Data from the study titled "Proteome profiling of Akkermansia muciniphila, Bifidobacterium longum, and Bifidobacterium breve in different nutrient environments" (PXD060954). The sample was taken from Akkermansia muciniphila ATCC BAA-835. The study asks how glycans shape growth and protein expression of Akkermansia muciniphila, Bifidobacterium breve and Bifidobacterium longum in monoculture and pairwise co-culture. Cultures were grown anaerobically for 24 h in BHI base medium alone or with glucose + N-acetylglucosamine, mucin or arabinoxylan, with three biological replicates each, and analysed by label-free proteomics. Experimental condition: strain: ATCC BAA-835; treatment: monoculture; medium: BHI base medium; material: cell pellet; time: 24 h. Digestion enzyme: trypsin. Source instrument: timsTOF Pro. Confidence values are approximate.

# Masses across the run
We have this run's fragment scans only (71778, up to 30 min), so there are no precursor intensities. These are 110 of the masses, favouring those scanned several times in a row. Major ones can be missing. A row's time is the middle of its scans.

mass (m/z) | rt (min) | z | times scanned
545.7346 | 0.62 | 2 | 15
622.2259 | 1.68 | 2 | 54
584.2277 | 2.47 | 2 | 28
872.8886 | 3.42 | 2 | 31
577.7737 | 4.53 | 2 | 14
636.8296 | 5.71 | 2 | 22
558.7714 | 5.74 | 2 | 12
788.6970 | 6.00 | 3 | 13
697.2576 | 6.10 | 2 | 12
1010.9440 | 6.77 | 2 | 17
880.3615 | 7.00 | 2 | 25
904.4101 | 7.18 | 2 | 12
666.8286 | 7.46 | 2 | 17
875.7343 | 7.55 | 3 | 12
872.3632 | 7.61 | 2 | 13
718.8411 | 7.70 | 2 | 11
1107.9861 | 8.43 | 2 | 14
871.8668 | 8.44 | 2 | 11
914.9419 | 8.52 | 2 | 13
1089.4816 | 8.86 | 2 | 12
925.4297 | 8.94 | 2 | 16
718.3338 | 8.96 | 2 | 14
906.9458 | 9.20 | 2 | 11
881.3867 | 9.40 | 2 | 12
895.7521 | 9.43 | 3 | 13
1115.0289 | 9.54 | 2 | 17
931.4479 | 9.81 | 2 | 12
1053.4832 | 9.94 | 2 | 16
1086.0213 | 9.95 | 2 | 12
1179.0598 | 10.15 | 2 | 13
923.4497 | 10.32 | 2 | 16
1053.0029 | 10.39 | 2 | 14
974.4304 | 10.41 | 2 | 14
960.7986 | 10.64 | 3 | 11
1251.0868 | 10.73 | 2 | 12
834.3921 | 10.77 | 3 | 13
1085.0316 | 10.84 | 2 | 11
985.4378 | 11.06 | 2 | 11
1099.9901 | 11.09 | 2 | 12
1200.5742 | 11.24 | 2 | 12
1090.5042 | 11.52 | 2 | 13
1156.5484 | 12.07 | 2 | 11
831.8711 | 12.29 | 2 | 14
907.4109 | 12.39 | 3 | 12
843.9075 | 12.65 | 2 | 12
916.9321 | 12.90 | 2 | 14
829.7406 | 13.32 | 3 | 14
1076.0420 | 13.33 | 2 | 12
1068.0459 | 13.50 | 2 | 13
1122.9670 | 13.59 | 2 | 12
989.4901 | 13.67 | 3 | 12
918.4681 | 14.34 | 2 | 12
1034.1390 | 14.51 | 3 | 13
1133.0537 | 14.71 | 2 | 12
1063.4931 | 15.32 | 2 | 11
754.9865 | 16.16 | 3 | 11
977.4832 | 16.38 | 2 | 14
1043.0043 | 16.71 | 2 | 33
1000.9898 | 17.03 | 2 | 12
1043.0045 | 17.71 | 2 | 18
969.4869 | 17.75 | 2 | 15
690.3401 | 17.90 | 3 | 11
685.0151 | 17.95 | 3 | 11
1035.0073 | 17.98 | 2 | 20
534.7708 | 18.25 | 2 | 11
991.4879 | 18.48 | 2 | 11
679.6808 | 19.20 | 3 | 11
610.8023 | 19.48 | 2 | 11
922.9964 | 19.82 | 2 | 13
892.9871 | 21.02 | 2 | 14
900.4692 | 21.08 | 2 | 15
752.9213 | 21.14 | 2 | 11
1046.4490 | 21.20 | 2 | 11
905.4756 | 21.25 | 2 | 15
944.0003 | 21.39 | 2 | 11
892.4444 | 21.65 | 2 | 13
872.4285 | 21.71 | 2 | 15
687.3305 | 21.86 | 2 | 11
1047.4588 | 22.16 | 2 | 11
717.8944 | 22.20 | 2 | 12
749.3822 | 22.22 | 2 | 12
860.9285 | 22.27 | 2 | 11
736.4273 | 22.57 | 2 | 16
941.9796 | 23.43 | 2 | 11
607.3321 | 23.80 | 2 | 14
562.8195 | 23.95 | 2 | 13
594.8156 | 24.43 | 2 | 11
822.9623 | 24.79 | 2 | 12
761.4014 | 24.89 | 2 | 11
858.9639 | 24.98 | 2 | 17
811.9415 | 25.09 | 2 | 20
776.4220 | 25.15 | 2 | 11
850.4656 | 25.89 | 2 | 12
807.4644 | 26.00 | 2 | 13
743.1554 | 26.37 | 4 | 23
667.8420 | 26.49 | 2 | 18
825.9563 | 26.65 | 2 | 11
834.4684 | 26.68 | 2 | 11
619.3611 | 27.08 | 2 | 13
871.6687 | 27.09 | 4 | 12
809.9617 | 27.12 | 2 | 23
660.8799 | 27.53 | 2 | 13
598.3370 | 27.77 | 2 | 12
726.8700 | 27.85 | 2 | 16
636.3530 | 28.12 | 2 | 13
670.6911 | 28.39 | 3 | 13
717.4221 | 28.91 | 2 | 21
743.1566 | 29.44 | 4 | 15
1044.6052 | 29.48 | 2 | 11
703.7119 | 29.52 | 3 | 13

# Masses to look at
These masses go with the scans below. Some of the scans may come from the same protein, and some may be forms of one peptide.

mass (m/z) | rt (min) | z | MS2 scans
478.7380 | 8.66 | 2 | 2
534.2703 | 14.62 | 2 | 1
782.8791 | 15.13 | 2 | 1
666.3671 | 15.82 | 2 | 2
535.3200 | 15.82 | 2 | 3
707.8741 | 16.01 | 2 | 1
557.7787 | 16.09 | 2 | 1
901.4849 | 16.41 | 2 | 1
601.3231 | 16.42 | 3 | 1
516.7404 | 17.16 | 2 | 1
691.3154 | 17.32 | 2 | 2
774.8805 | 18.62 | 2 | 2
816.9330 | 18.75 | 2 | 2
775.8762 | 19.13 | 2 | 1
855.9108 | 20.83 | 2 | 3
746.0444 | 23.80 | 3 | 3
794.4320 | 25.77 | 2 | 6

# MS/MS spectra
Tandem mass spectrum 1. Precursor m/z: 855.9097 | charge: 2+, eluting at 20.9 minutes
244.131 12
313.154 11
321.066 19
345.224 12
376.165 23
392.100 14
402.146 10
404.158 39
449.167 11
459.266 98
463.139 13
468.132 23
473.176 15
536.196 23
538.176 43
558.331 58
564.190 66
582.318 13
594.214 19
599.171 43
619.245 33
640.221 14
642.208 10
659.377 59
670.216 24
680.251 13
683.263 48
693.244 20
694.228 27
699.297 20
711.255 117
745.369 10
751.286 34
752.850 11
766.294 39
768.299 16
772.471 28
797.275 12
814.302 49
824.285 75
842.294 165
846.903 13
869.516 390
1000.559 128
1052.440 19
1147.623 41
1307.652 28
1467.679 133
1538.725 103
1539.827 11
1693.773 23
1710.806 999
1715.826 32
Sequence: TAAC[+57.0215]C[+57.0215]FMPLTVGGGIR
Confidence in the match: firm, 99%
Protein: Imidazole glycerol phosphate synthase subunit HisF (hisF, B2UQA2)
Fragment assignments: 345.224 y3, 459.266 y5, 558.331 y6, 659.377 y7, 772.471 y8, 869.516 y9, 1000.559 y10, 1147.623 y11, 1307.652 y12, 1467.679 y13, 1538.725 y14, 244.131 b3, 404.158 b4, 564.190 b5, 711.255 b6, 842.294 b7, 1052.440 b9, 693.244 b6-H2O, 824.285 b7-H2O, 376.165 a4, 536.196 a5, 683.263 a6, 814.302 a7, 846.903 p-H2O²⁺, 1710.806 p, 321.066 internal C[+57.0215]C[+57.0215], 463.139 internal AAC[+57.0215]C[+57.0215], 468.132 internal C[+57.0215]C[+57.0215]F, 599.171 internal C[+57.0215]C[+57.0215]FM

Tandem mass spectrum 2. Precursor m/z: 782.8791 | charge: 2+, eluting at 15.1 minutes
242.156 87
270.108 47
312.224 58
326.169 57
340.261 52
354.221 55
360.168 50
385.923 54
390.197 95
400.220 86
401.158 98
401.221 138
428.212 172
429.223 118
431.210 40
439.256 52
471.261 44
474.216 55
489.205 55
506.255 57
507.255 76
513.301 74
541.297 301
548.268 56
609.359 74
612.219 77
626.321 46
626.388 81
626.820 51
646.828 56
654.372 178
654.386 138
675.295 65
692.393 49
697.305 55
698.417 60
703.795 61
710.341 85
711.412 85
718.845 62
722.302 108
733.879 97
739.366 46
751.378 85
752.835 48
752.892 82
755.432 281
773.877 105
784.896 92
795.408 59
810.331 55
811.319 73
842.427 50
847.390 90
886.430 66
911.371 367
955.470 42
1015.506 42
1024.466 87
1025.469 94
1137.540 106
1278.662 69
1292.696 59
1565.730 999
Sequence: GAGEILLTSM[+15.9949]DADGAK
Confidence in the match: good, 90%
Protein: Imidazole glycerol phosphate synthase subunit HisF (hisF, B2UQA2)
Fragment assignments: 390.197 y4, 810.331 y8, 911.371 y9, 1024.466 y10, 1137.540 y11, 718.845 y14²⁺, 428.212 b5, 541.297 b6, 654.386 b7, 755.432 b8, 710.341 y14-NH3²⁺, 400.220 a5, 513.301 a6, 626.388 a7, 773.877 p-H2O²⁺, 340.261 internal ILL, 1025.469 y10 iso1

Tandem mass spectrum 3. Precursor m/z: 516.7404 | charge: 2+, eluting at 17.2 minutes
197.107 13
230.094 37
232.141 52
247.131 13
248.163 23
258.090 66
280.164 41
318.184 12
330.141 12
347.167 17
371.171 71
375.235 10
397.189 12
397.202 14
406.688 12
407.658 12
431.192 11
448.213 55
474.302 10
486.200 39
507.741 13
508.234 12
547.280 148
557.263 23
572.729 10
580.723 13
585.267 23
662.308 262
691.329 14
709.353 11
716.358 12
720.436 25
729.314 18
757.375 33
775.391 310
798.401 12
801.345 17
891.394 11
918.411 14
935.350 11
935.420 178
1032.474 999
Sequence: PC[+57.0215]LDVTDGR
Confidence in the match: firm, 99%
Protein: Imidazole glycerol phosphate synthase subunit HisF (hisF, B2UQA2)
Fragment assignments: 232.141 y2, 347.167 y3, 448.213 y4, 547.280 y5, 662.308 y6, 775.391 y7, 935.420 y8, 258.090 b2, 371.171 b3, 486.200 b4, 585.267 b5, 801.345 b7, 330.141 y3-NH3, 757.375 y7-H2O, 230.094 a2, 507.741 p-H2O²⁺, 1032.474 p

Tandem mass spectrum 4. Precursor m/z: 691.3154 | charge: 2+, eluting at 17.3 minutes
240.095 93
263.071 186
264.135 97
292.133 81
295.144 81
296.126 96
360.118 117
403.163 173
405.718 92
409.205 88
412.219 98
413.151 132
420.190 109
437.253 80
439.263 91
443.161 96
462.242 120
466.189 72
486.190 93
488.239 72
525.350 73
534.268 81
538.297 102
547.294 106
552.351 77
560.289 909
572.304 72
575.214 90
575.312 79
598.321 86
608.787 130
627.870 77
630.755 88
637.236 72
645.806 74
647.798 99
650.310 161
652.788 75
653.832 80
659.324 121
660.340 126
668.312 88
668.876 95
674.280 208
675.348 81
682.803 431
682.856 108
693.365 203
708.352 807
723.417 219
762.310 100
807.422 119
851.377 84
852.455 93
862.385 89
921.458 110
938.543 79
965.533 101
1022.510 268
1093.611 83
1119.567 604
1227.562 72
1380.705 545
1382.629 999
Sequence: not identified

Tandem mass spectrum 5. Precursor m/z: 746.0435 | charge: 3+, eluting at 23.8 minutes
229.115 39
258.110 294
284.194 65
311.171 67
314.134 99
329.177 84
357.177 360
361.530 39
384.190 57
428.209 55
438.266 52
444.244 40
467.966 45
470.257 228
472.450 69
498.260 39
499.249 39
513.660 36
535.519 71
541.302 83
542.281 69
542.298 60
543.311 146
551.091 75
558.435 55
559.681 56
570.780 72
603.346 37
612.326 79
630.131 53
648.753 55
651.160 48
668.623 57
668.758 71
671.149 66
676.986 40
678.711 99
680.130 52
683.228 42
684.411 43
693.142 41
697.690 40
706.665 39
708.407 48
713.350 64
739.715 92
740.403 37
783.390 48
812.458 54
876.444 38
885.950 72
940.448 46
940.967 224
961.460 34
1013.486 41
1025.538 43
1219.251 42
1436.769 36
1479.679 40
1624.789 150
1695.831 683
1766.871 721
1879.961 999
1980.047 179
Sequence: ADAVLAASIFHFGEYTVPEAK
Confidence in the match: firm, 99%
Protein: Imidazole glycerol phosphate synthase subunit HisF (hisF, B2UQA2)
Fragment assignments: 444.244 y4, 543.311 y5, 570.780 y10²⁺, 1624.789 y14, 1695.831 y15, 1766.871 y16, 1879.961 y17, 1025.538 y19²⁺, 258.110 b3, 357.177 b4, 470.257 b5, 541.302 b6, 612.326 b7, 812.458 b9, 329.177 y3-H2O, 284.194 internal AVL

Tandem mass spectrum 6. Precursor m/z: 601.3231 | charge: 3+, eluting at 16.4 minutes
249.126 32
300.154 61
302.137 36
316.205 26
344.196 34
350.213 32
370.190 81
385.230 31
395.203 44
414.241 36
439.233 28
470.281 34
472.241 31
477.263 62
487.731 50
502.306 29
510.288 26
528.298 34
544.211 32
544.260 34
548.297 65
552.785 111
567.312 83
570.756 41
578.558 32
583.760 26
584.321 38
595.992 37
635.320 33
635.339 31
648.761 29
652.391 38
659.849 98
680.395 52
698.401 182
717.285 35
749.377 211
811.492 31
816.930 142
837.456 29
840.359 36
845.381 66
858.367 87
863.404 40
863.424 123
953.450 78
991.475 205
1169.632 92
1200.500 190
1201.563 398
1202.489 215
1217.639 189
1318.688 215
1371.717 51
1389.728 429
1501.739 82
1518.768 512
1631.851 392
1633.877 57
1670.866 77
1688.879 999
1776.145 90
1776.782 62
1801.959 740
Sequence: IGLEATLLQNNSASDKK
Confidence in the match: firm, 99%
Protein: Uncharacterized protein (Amuc_0495, B2UNW3)
Fragment assignments: 477.263 y4, 548.297 y5, 635.339 y6, 749.377 y7, 863.424 y8, 991.475 y9, 552.785 y10²⁺, 1217.639 y11, 1318.688 y12, 659.849 y12²⁺, 1389.728 y13, 1518.768 y14, 1631.851 y15, 1688.879 y16, 698.401 b7, 811.492 b8, 487.731 y9-NH3²⁺, 1371.717 y13-H2O, 1501.739 y14-NH3, 1670.866 y16-H2O, 567.312 b6-H2O, 680.395 b7-H2O, 1801.959 p, 300.154 internal GLE

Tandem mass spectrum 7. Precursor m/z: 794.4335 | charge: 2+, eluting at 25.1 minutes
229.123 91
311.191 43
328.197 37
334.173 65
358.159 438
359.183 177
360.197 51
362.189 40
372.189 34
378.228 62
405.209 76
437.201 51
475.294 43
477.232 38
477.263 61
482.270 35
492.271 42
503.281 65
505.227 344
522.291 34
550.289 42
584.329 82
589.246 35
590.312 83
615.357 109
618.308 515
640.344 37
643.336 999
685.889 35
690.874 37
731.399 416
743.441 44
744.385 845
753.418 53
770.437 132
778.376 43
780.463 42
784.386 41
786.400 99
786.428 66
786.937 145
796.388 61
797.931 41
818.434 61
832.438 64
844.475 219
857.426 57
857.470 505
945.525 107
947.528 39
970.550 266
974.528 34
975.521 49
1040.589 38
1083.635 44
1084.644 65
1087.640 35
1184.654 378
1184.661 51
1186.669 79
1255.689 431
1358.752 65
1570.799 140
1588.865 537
Sequence: DLEFLLLTPAEQAK
Confidence in the match: good, 90%
Protein: Uncharacterized protein (Amuc_0495, B2UNW3)
Fragment assignments: 643.336 y6, 744.385 y7, 857.470 y8, 970.550 y9, 1083.635 y10, 358.159 b3, 505.227 b4, 618.308 b5, 731.399 b6, 844.475 b7, 945.525 b8, 328.197 y3-H2O, 477.263 y9-NH3²⁺, 477.232 a4, 590.312 a5, 503.281 internal LEFL

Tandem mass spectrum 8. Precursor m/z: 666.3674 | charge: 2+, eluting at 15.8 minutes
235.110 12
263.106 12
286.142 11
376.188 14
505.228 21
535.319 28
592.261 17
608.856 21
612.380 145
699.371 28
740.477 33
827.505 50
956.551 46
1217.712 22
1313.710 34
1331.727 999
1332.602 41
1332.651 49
Sequence: DFLESKPLINR
Confidence in the match: firm, 99%
Protein: 2,3-bisphosphoglycerate-dependent phosphoglycerate mutase (gpmA, B2UQ72)
Fragment assignments: 612.380 y5, 740.477 y6, 827.505 y7, 956.551 y8, 535.319 y9²⁺, 608.856 y10²⁺, 263.106 b2, 376.188 b3, 505.228 b4, 592.261 b5, 235.110 a2, 1331.727 p

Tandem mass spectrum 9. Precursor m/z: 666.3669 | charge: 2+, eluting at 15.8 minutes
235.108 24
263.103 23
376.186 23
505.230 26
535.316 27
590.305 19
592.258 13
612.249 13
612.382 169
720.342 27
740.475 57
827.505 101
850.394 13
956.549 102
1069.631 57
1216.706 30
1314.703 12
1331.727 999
Same precursor as scan 8 and at about the same time. Shared peaks include that scan's b3, b4, b5, y5, y6, y7, y8 and y9²⁺.
Sequence: DFLESKPLINR
Confidence in the match: firm, 99%
Protein: 2,3-bisphosphoglycerate-dependent phosphoglycerate mutase (gpmA, B2UQ72)
Fragment assignments: 612.382 y5, 740.475 y6, 827.505 y7, 956.549 y8, 1069.631 y9, 535.316 y9²⁺, 1216.706 y10, 263.103 b2, 376.186 b3, 505.230 b4, 592.258 b5, 235.108 a2, 1331.727 p

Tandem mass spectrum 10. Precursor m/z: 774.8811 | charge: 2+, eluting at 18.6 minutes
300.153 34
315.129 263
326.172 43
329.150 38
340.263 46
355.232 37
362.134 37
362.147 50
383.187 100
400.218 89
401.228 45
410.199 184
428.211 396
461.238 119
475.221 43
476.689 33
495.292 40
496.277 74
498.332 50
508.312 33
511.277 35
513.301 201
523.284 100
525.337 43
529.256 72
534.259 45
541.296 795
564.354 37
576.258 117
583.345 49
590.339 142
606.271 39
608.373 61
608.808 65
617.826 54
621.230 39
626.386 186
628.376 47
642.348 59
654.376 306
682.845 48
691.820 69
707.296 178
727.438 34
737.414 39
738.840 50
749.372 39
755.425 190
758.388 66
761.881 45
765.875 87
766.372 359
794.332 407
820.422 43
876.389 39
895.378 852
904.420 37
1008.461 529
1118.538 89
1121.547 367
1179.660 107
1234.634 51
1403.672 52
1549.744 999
Compared with scan 2, the neutral mass is about 16.00 Da lighter. The peaks in common include scan 2's b5, b6, b7 and b8. Moved by the same mass: scan 2's y8 to 794.332, y9 to 895.378, y10 to 1008.461, y11 to 1121.547.
Sequence: GAGEILLTSMDADGAK
Confidence in the match: firm, 99%
Protein: Imidazole glycerol phosphate synthase subunit HisF (hisF, B2UQA2)
Fragment assignments: 461.238 y5, 576.258 y6, 707.296 y7, 794.332 y8, 895.378 y9, 1008.461 y10, 1121.547 y11, 1234.634 y12, 617.826 y12²⁺, 315.129 b4, 428.211 b5, 541.296 b6, 654.376 b7, 755.425 b8, 608.808 y12-H2O²⁺, 1403.672 y14-NH3, 410.199 b5-H2O, 523.284 b6-H2O, 737.414 b8-H2O, 400.218 a5, 513.301 a6, 626.386 a7, 765.875 p-H2O²⁺, 766.372 p-NH3²⁺, 300.153 internal GEI

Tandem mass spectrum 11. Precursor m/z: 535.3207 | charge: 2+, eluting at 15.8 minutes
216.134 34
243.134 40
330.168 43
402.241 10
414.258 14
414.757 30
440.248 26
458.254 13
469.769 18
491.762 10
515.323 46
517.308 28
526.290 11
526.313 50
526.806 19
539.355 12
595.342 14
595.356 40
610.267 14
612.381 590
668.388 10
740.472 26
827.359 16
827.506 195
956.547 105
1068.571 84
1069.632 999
Compared with scan 9, the neutral mass is about 262.09 Da lighter. Recurring here: scan 9's y5, y6, y7 and y8. Shifted by that mass: that scan's b4 to 243.134 (b2 here), b5 to 330.168 (b3 here).
Sequence: LESKPLINR
Confidence in the match: firm, 99%
Protein: 2,3-bisphosphoglycerate-dependent phosphoglycerate mutase (gpmA, B2UQ72)
Fragment assignments: 402.241 y3, 515.323 y4, 612.381 y5, 740.472 y6, 827.506 y7, 414.258 y7²⁺, 956.547 y8, 243.134 b2, 330.168 b3, 458.254 b4, 668.388 b6, 595.356 y5-NH3, 469.769 y8-H2O²⁺, 440.248 b4-H2O, 526.313 p-H2O²⁺, 526.806 p-NH3²⁺, 1069.632 p, 216.134 internal SK

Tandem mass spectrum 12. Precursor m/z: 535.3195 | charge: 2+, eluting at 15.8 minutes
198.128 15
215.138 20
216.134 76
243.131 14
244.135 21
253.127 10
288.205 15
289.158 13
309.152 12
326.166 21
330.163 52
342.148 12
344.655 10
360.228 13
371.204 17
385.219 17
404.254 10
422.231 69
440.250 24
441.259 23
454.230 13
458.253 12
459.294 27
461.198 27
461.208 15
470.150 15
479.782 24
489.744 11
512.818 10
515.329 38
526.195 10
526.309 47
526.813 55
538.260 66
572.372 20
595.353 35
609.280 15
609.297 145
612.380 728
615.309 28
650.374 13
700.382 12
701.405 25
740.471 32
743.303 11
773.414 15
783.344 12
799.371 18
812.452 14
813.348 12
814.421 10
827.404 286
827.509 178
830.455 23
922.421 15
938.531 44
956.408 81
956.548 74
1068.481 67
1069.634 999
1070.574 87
The same precursor as scan 11 and at about the same time. Recurring here: scan 11's b2, b3, b4, y4, y5, y6, y7 and y8.
Sequence: LESKPLINR
Confidence in the match: firm, 99%
Protein: 2,3-bisphosphoglycerate-dependent phosphoglycerate mutase (gpmA, B2UQ72)
Fragment assignments: 289.158 y2, 515.329 y4, 612.380 y5, 740.471 y6, 827.509 y7, 956.548 y8, 243.131 b2, 330.163 b3, 458.253 b4, 385.219 y3-NH3, 595.353 y5-NH3, 938.531 y8-H2O, 440.250 b4-H2O, 650.374 b6-H2O, 215.138 a2, 526.309 p-H2O²⁺, 526.813 p-NH3²⁺, 1069.634 p

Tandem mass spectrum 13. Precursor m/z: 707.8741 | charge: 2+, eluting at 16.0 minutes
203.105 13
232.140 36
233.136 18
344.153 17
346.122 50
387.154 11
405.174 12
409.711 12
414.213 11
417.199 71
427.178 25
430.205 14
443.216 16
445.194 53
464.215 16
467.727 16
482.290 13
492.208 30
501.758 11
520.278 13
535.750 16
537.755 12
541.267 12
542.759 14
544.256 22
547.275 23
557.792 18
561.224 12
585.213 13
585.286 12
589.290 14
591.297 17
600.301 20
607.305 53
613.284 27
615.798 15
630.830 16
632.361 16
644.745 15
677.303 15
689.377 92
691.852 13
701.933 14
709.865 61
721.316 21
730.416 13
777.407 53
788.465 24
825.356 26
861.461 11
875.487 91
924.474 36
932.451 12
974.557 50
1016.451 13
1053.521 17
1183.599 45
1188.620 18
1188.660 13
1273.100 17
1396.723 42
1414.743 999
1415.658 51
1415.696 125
Compared with scan 3, this peptide measures about 382.27 Da heavier. The peaks in common include that scan's y2 and y5. Shifted by that mass: that scan's b7 to 1183.599 (b10 here).
Sequence: RIIPC[+57.0215]LDVTDGR
Confidence in the match: tentative, 60%
Protein: Imidazole glycerol phosphate synthase subunit HisF (hisF, B2UQA2), if the peptide is right
Fragment assignments: 232.140 y2, 547.275 y5, 1183.599 b10, 430.205 y4-H2O, 1414.743 p

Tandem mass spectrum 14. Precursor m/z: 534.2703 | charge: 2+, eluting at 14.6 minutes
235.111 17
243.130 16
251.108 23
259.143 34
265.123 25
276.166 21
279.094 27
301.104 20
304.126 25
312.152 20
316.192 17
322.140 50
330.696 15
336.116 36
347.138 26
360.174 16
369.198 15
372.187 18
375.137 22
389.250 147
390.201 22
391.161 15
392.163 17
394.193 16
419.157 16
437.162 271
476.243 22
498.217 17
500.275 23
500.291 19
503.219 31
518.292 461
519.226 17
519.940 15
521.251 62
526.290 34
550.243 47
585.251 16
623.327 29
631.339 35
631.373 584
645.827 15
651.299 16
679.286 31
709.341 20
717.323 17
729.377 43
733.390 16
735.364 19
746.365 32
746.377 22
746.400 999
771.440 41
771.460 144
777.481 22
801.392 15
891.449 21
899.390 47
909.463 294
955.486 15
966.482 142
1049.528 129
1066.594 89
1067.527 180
Sequence: TGYDIELTR
Confidence in the match: firm, 99%
Protein: Imidazole glycerol phosphate synthase subunit HisF (hisF, B2UQA2)
Fragment assignments: 276.166 y2, 389.250 y3, 518.292 y4, 631.373 y5, 316.192 y5²⁺, 746.400 y6, 909.463 y7, 966.482 y8, 322.140 b3, 437.162 b4, 550.243 b5, 679.286 b6, 259.143 y2-NH3, 500.275 y4-H2O, 729.377 y6-NH3, 891.449 y7-H2O, 304.126 b3-H2O, 419.157 b4-H2O, 651.299 a6, 1067.527 p, 279.094 internal YD, 336.116 internal GYD

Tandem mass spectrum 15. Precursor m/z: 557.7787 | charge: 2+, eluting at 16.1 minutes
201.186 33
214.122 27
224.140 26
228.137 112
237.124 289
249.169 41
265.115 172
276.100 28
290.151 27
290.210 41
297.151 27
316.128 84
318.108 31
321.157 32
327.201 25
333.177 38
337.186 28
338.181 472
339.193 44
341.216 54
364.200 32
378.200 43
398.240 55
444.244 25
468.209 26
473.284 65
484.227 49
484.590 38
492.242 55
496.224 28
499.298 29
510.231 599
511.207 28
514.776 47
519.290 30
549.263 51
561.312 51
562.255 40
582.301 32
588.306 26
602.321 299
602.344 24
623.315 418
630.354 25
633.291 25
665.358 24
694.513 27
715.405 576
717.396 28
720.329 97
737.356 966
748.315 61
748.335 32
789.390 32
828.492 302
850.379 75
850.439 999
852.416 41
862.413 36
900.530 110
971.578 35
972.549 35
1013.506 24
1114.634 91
Sequence: TYLNIGDYR
Confidence in the match: firm, 99%
Protein: Uncharacterized protein (Amuc_0495, B2UNW3)
Fragment assignments: 338.181 y2, 510.231 y4, 623.315 y5, 737.356 y6, 850.439 y7, 1013.506 y8, 265.115 b2, 378.200 b3, 492.242 b4, 321.157 y2-NH3, 720.329 y6-NH3, 588.306 b5-NH3, 237.124 a2, 549.263 p-NH3²⁺, 341.216 internal LNI
Another precursor seems to contribute: AAAALIEANIR (2+), giving 398.240 b5, 473.284 y4, 602.321 y5, 715.405 y6, 828.492 y7

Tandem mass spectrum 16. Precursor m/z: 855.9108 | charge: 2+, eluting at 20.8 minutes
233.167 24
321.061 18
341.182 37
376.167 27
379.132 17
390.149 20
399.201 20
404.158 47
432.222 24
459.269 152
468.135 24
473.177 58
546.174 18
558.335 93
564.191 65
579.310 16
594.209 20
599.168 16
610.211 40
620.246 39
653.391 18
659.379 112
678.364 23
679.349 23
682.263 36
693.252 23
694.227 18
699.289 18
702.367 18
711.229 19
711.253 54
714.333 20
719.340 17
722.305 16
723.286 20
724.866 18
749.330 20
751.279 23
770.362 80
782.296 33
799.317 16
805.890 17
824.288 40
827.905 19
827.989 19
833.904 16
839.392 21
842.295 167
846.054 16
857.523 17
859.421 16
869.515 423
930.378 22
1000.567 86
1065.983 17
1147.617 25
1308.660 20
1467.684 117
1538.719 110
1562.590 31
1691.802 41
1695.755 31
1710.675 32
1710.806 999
The same precursor as scan 1 and at about the same time. The peaks in common include that scan's y5, y6, y7, y9, y10, y11, y13 and y14.
Sequence: TAAC[+57.0215]C[+57.0215]FMPLTVGGGIR
Confidence in the match: firm, 99%
Protein: Imidazole glycerol phosphate synthase subunit HisF (hisF, B2UQA2)
Fragment assignments: 459.269 y5, 558.335 y6, 659.379 y7, 869.515 y9, 1000.567 y10, 1147.617 y11, 1467.684 y13, 1538.719 y14, 404.158 b4, 564.191 b5, 711.253 b6, 842.295 b7, 546.174 b5-H2O, 693.252 b6-H2O, 824.288 b7-H2O, 1710.806 p, 376.167 internal FMP, 468.135 internal C[+57.0215]C[+57.0215]F

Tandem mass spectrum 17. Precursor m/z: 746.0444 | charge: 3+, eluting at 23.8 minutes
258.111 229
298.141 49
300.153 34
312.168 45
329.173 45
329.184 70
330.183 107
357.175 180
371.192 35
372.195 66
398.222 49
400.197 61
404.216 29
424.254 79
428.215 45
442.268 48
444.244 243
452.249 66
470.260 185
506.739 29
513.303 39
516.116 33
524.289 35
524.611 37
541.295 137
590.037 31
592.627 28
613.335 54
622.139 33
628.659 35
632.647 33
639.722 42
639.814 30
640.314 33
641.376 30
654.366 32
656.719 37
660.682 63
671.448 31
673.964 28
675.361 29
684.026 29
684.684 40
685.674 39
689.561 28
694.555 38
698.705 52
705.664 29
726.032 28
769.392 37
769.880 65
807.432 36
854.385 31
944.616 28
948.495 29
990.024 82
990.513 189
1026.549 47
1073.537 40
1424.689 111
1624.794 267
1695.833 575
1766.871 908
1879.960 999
The same precursor as scan 5 and at about the same time. The peaks in common include scan 5's b4, b5, b6, y4, y14, y15, y16 and y17.
Sequence: ADAVLAASIFHFGEYTVPEAK
Confidence in the match: good, 90%
Protein: Imidazole glycerol phosphate synthase subunit HisF (hisF, B2UQA2)
Fragment assignments: 444.244 y4, 807.432 y7, 404.216 y7²⁺, 1424.689 y12, 769.392 y13²⁺, 1624.794 y14, 1695.833 y15, 1766.871 y16, 1879.960 y17, 990.024 y18²⁺, 684.026 y19³⁺, 258.111 b3, 357.175 b4, 470.260 b5, 541.295 b6, 329.184 y3-H2O, 452.249 b5-H2O, 442.268 a5, 513.303 a6, 298.141 internal PEA

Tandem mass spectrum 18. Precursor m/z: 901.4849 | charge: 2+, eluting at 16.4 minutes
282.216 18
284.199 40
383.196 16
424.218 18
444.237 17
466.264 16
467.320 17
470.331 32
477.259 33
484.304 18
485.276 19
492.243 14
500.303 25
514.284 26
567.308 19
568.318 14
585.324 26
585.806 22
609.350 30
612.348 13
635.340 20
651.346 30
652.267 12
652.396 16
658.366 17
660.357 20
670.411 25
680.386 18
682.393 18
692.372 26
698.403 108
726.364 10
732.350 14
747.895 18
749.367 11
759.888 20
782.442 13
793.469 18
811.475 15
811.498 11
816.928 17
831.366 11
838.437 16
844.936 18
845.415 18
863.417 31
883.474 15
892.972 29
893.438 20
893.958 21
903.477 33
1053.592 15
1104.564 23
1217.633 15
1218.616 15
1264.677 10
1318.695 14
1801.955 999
The same neutral mass as scan 6, at another charge and at about the same time. The peaks in common include that scan's b7, b8, y4, y6, y7, y8, y11 and y12.
Sequence: IGLEATLLQNNSASDKK
Confidence in the match: firm, 99%
Protein: Uncharacterized protein (Amuc_0495, B2UNW3)
Fragment assignments: 477.259 y4, 635.340 y6, 749.367 y7, 863.417 y8, 1104.564 y10, 1217.633 y11, 1318.695 y12, 759.888 y14²⁺, 844.936 y16²⁺, 284.199 b3, 585.324 b6, 698.403 b7, 811.498 b8, 1053.592 b10, 732.350 y7-NH3, 845.415 y8-H2O, 651.346 y12-NH3²⁺, 466.264 b5-H2O, 567.308 b6-H2O, 680.386 b7-H2O, 793.469 b8-H2O, 670.411 a7, 892.972 p-NH3²⁺, 1801.955 p

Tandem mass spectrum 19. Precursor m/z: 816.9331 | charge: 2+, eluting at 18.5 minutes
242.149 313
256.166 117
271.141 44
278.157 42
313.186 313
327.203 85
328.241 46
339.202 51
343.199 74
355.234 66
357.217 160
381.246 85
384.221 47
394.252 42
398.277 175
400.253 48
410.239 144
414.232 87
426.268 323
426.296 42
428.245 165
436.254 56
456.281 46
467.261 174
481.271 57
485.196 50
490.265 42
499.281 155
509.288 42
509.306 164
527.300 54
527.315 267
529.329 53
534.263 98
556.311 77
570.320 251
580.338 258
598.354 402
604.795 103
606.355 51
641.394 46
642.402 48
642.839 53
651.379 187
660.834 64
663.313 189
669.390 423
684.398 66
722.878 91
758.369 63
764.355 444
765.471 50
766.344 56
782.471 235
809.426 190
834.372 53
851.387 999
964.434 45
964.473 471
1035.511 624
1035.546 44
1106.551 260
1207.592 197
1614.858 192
Sequence: AVAALTAAISTENAAMK
Confidence in the match: firm, 99%
Protein: Uncharacterized protein (Amuc_0495, B2UNW3)
Fragment assignments: 278.157 y2, 534.263 y5, 663.313 y6, 764.355 y7, 851.387 y8, 964.473 y9, 1035.511 y10, 1106.551 y11, 1207.592 y12, 660.834 y13²⁺, 242.149 b3, 313.186 b4, 426.268 b5, 527.315 b6, 598.354 b7, 669.390 b8, 782.471 b9, 834.372 y8-NH3, 722.878 y15-H2O²⁺, 509.306 b6-H2O, 580.338 b7-H2O, 651.379 b8-H2O, 398.277 a5, 641.394 a8, 256.166 internal AAL, 343.199 internal AAIS, 355.234 internal VAAL

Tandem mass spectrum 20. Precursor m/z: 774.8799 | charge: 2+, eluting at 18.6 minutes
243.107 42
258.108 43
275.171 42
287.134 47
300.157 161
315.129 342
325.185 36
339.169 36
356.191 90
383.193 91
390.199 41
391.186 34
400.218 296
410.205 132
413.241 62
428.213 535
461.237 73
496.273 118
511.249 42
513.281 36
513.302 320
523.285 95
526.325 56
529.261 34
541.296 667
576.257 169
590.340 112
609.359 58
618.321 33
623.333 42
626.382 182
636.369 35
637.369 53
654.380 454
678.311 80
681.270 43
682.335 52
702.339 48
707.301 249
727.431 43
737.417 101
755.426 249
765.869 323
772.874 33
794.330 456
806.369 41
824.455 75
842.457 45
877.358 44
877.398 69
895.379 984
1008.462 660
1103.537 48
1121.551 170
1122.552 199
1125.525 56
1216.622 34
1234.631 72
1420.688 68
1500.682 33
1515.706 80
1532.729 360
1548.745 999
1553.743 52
The same precursor as scan 10 and at about the same time. The peaks in common include scan 10's y5, y6, y7, y8, y9, y10, y11 and y12.
Sequence: GAGEILLTSMDADGAK
Confidence in the match: firm, 99%
Protein: Imidazole glycerol phosphate synthase subunit HisF (hisF, B2UQA2)
Fragment assignments: 275.171 y3, 390.199 y4, 461.237 y5, 576.257 y6, 707.301 y7, 794.330 y8, 895.379 y9, 1008.462 y10, 1121.551 y11, 1234.631 y12, 682.335 y13²⁺, 1420.688 y14, 315.129 b4, 428.213 b5, 541.296 b6, 654.380 b7, 755.426 b8, 842.457 b9, 877.358 y9-H2O, 1103.537 y11-H2O, 1216.622 y12-H2O, 702.339 y14-NH3²⁺, 410.205 b5-H2O, 523.285 b6-H2O, 636.369 b7-H2O, 737.417 b8-H2O, 824.455 b9-H2O, 287.134 a4, 400.218 a5, 513.302 a6, 626.382 a7, 727.431 a8, 765.869 p-H2O²⁺, 1548.745 p, 258.108 internal AGE, 300.157 internal GEI, 413.241 internal GEIL, 1122.552 y11 iso1

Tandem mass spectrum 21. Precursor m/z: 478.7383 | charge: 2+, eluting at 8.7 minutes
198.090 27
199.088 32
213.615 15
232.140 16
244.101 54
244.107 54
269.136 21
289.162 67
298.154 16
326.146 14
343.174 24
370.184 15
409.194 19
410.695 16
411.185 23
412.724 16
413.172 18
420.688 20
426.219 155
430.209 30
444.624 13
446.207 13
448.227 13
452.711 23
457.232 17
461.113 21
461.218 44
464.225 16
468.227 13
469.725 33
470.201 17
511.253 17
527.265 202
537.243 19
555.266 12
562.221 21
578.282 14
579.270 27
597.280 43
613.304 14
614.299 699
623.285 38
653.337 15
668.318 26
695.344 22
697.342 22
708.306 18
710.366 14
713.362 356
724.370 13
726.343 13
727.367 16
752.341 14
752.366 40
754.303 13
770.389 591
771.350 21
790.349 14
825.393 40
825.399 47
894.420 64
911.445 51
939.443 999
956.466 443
Sequence: WGVSTHGGR
Confidence in the match: firm, 99%
Protein: Imidazole glycerol phosphate synthase subunit HisF (hisF, B2UQA2)
Fragment assignments: 232.140 y2, 289.162 y3, 426.219 y4, 213.615 y4²⁺, 527.265 y5, 614.299 y6, 713.362 y7, 770.389 y8, 244.107 b2, 343.174 b3, 430.209 b4, 668.318 b6, 409.194 y4-NH3, 597.280 y6-NH3, 752.366 y8-H2O, 469.725 p-H2O²⁺, 956.466 p, 326.146 internal STH

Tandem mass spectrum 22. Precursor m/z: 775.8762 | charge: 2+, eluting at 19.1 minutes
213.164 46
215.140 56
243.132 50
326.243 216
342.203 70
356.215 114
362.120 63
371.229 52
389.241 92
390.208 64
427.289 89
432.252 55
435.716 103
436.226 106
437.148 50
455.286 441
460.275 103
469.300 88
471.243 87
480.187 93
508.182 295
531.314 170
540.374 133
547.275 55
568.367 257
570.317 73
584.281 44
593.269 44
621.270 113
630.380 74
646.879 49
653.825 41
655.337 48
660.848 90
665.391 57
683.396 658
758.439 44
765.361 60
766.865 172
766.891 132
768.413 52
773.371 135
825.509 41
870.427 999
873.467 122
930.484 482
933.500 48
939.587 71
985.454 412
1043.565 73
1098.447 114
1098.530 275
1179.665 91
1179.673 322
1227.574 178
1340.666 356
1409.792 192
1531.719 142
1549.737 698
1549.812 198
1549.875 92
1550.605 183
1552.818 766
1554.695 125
Sequence: AC[+57.0215]FELGDQVAALEK
Confidence in the match: firm, 99%
Protein: Uncharacterized protein (Amuc_0495, B2UNW3)
Fragment assignments: 389.241 y3, 460.275 y4, 531.314 y5, 630.380 y6, 758.439 y7, 873.467 y8, 930.484 y9, 1043.565 y10, 508.182 b4, 621.270 b5, 371.229 y3-H2O, 480.187 a4, 766.865 p-H2O²⁺

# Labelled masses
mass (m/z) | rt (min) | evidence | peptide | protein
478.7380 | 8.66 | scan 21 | WGVSTHGGR | hisF
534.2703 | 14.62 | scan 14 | TGYDIELTR | hisF
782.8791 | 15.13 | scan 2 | GAGEILLTSM[+15.9949]DADGAK | hisF
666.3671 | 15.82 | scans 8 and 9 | DFLESKPLINR | gpmA
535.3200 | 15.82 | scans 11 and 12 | LESKPLINR | gpmA
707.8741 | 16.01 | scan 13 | RIIPC[+57.0215]LDVTDGR (uncertain) | hisF, if the peptide is right
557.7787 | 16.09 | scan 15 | TYLNIGDYR | Uncharacterized protein (B2UNW3)
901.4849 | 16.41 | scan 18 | IGLEATLLQNNSASDKK | Uncharacterized protein (B2UNW3)
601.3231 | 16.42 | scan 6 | IGLEATLLQNNSASDKK | Uncharacterized protein (B2UNW3)
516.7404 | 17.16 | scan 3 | PC[+57.0215]LDVTDGR | hisF
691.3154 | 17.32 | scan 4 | not assigned | -
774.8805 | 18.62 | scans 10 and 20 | GAGEILLTSMDADGAK | hisF
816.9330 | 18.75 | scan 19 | AVAALTAAISTENAAMK | Uncharacterized protein (B2UNW3)
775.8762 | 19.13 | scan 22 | AC[+57.0215]FELGDQVAALEK | Uncharacterized protein (B2UNW3)
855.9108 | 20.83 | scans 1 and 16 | TAAC[+57.0215]C[+57.0215]FMPLTVGGGIR | hisF
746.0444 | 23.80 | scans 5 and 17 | ADAVLAASIFHFGEYTVPEAK | hisF
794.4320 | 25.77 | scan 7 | DLEFLLLTPAEQAK | Uncharacterized protein (B2UNW3)

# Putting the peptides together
- Scans 1, 2, 3, 5, 10, 14, 16, 17, 20 and 21: 6 peptides of Imidazole glycerol phosphate synthase subunit HisF (hisF, B2UQA2). These scans cover residues 8-16, 69-84, 139-147, 165-189 and 220-240 of its 255 residues. Scan 13 may belong here too.
- Scans 6, 7, 15, 18, 19 and 22: 5 peptides of Uncharacterized protein (Amuc_0495, B2UNW3). These scans cover residues 81-97, 230-238, 278-294, 314-327 and 347-360 of its 376 residues.
- Scans 8, 9, 11 and 12: 2 peptides of 2,3-bisphosphoglycerate-dependent phosphoglycerate mutase (gpmA, B2UQ72). These scans cover residues 585-595 of its 601 residues.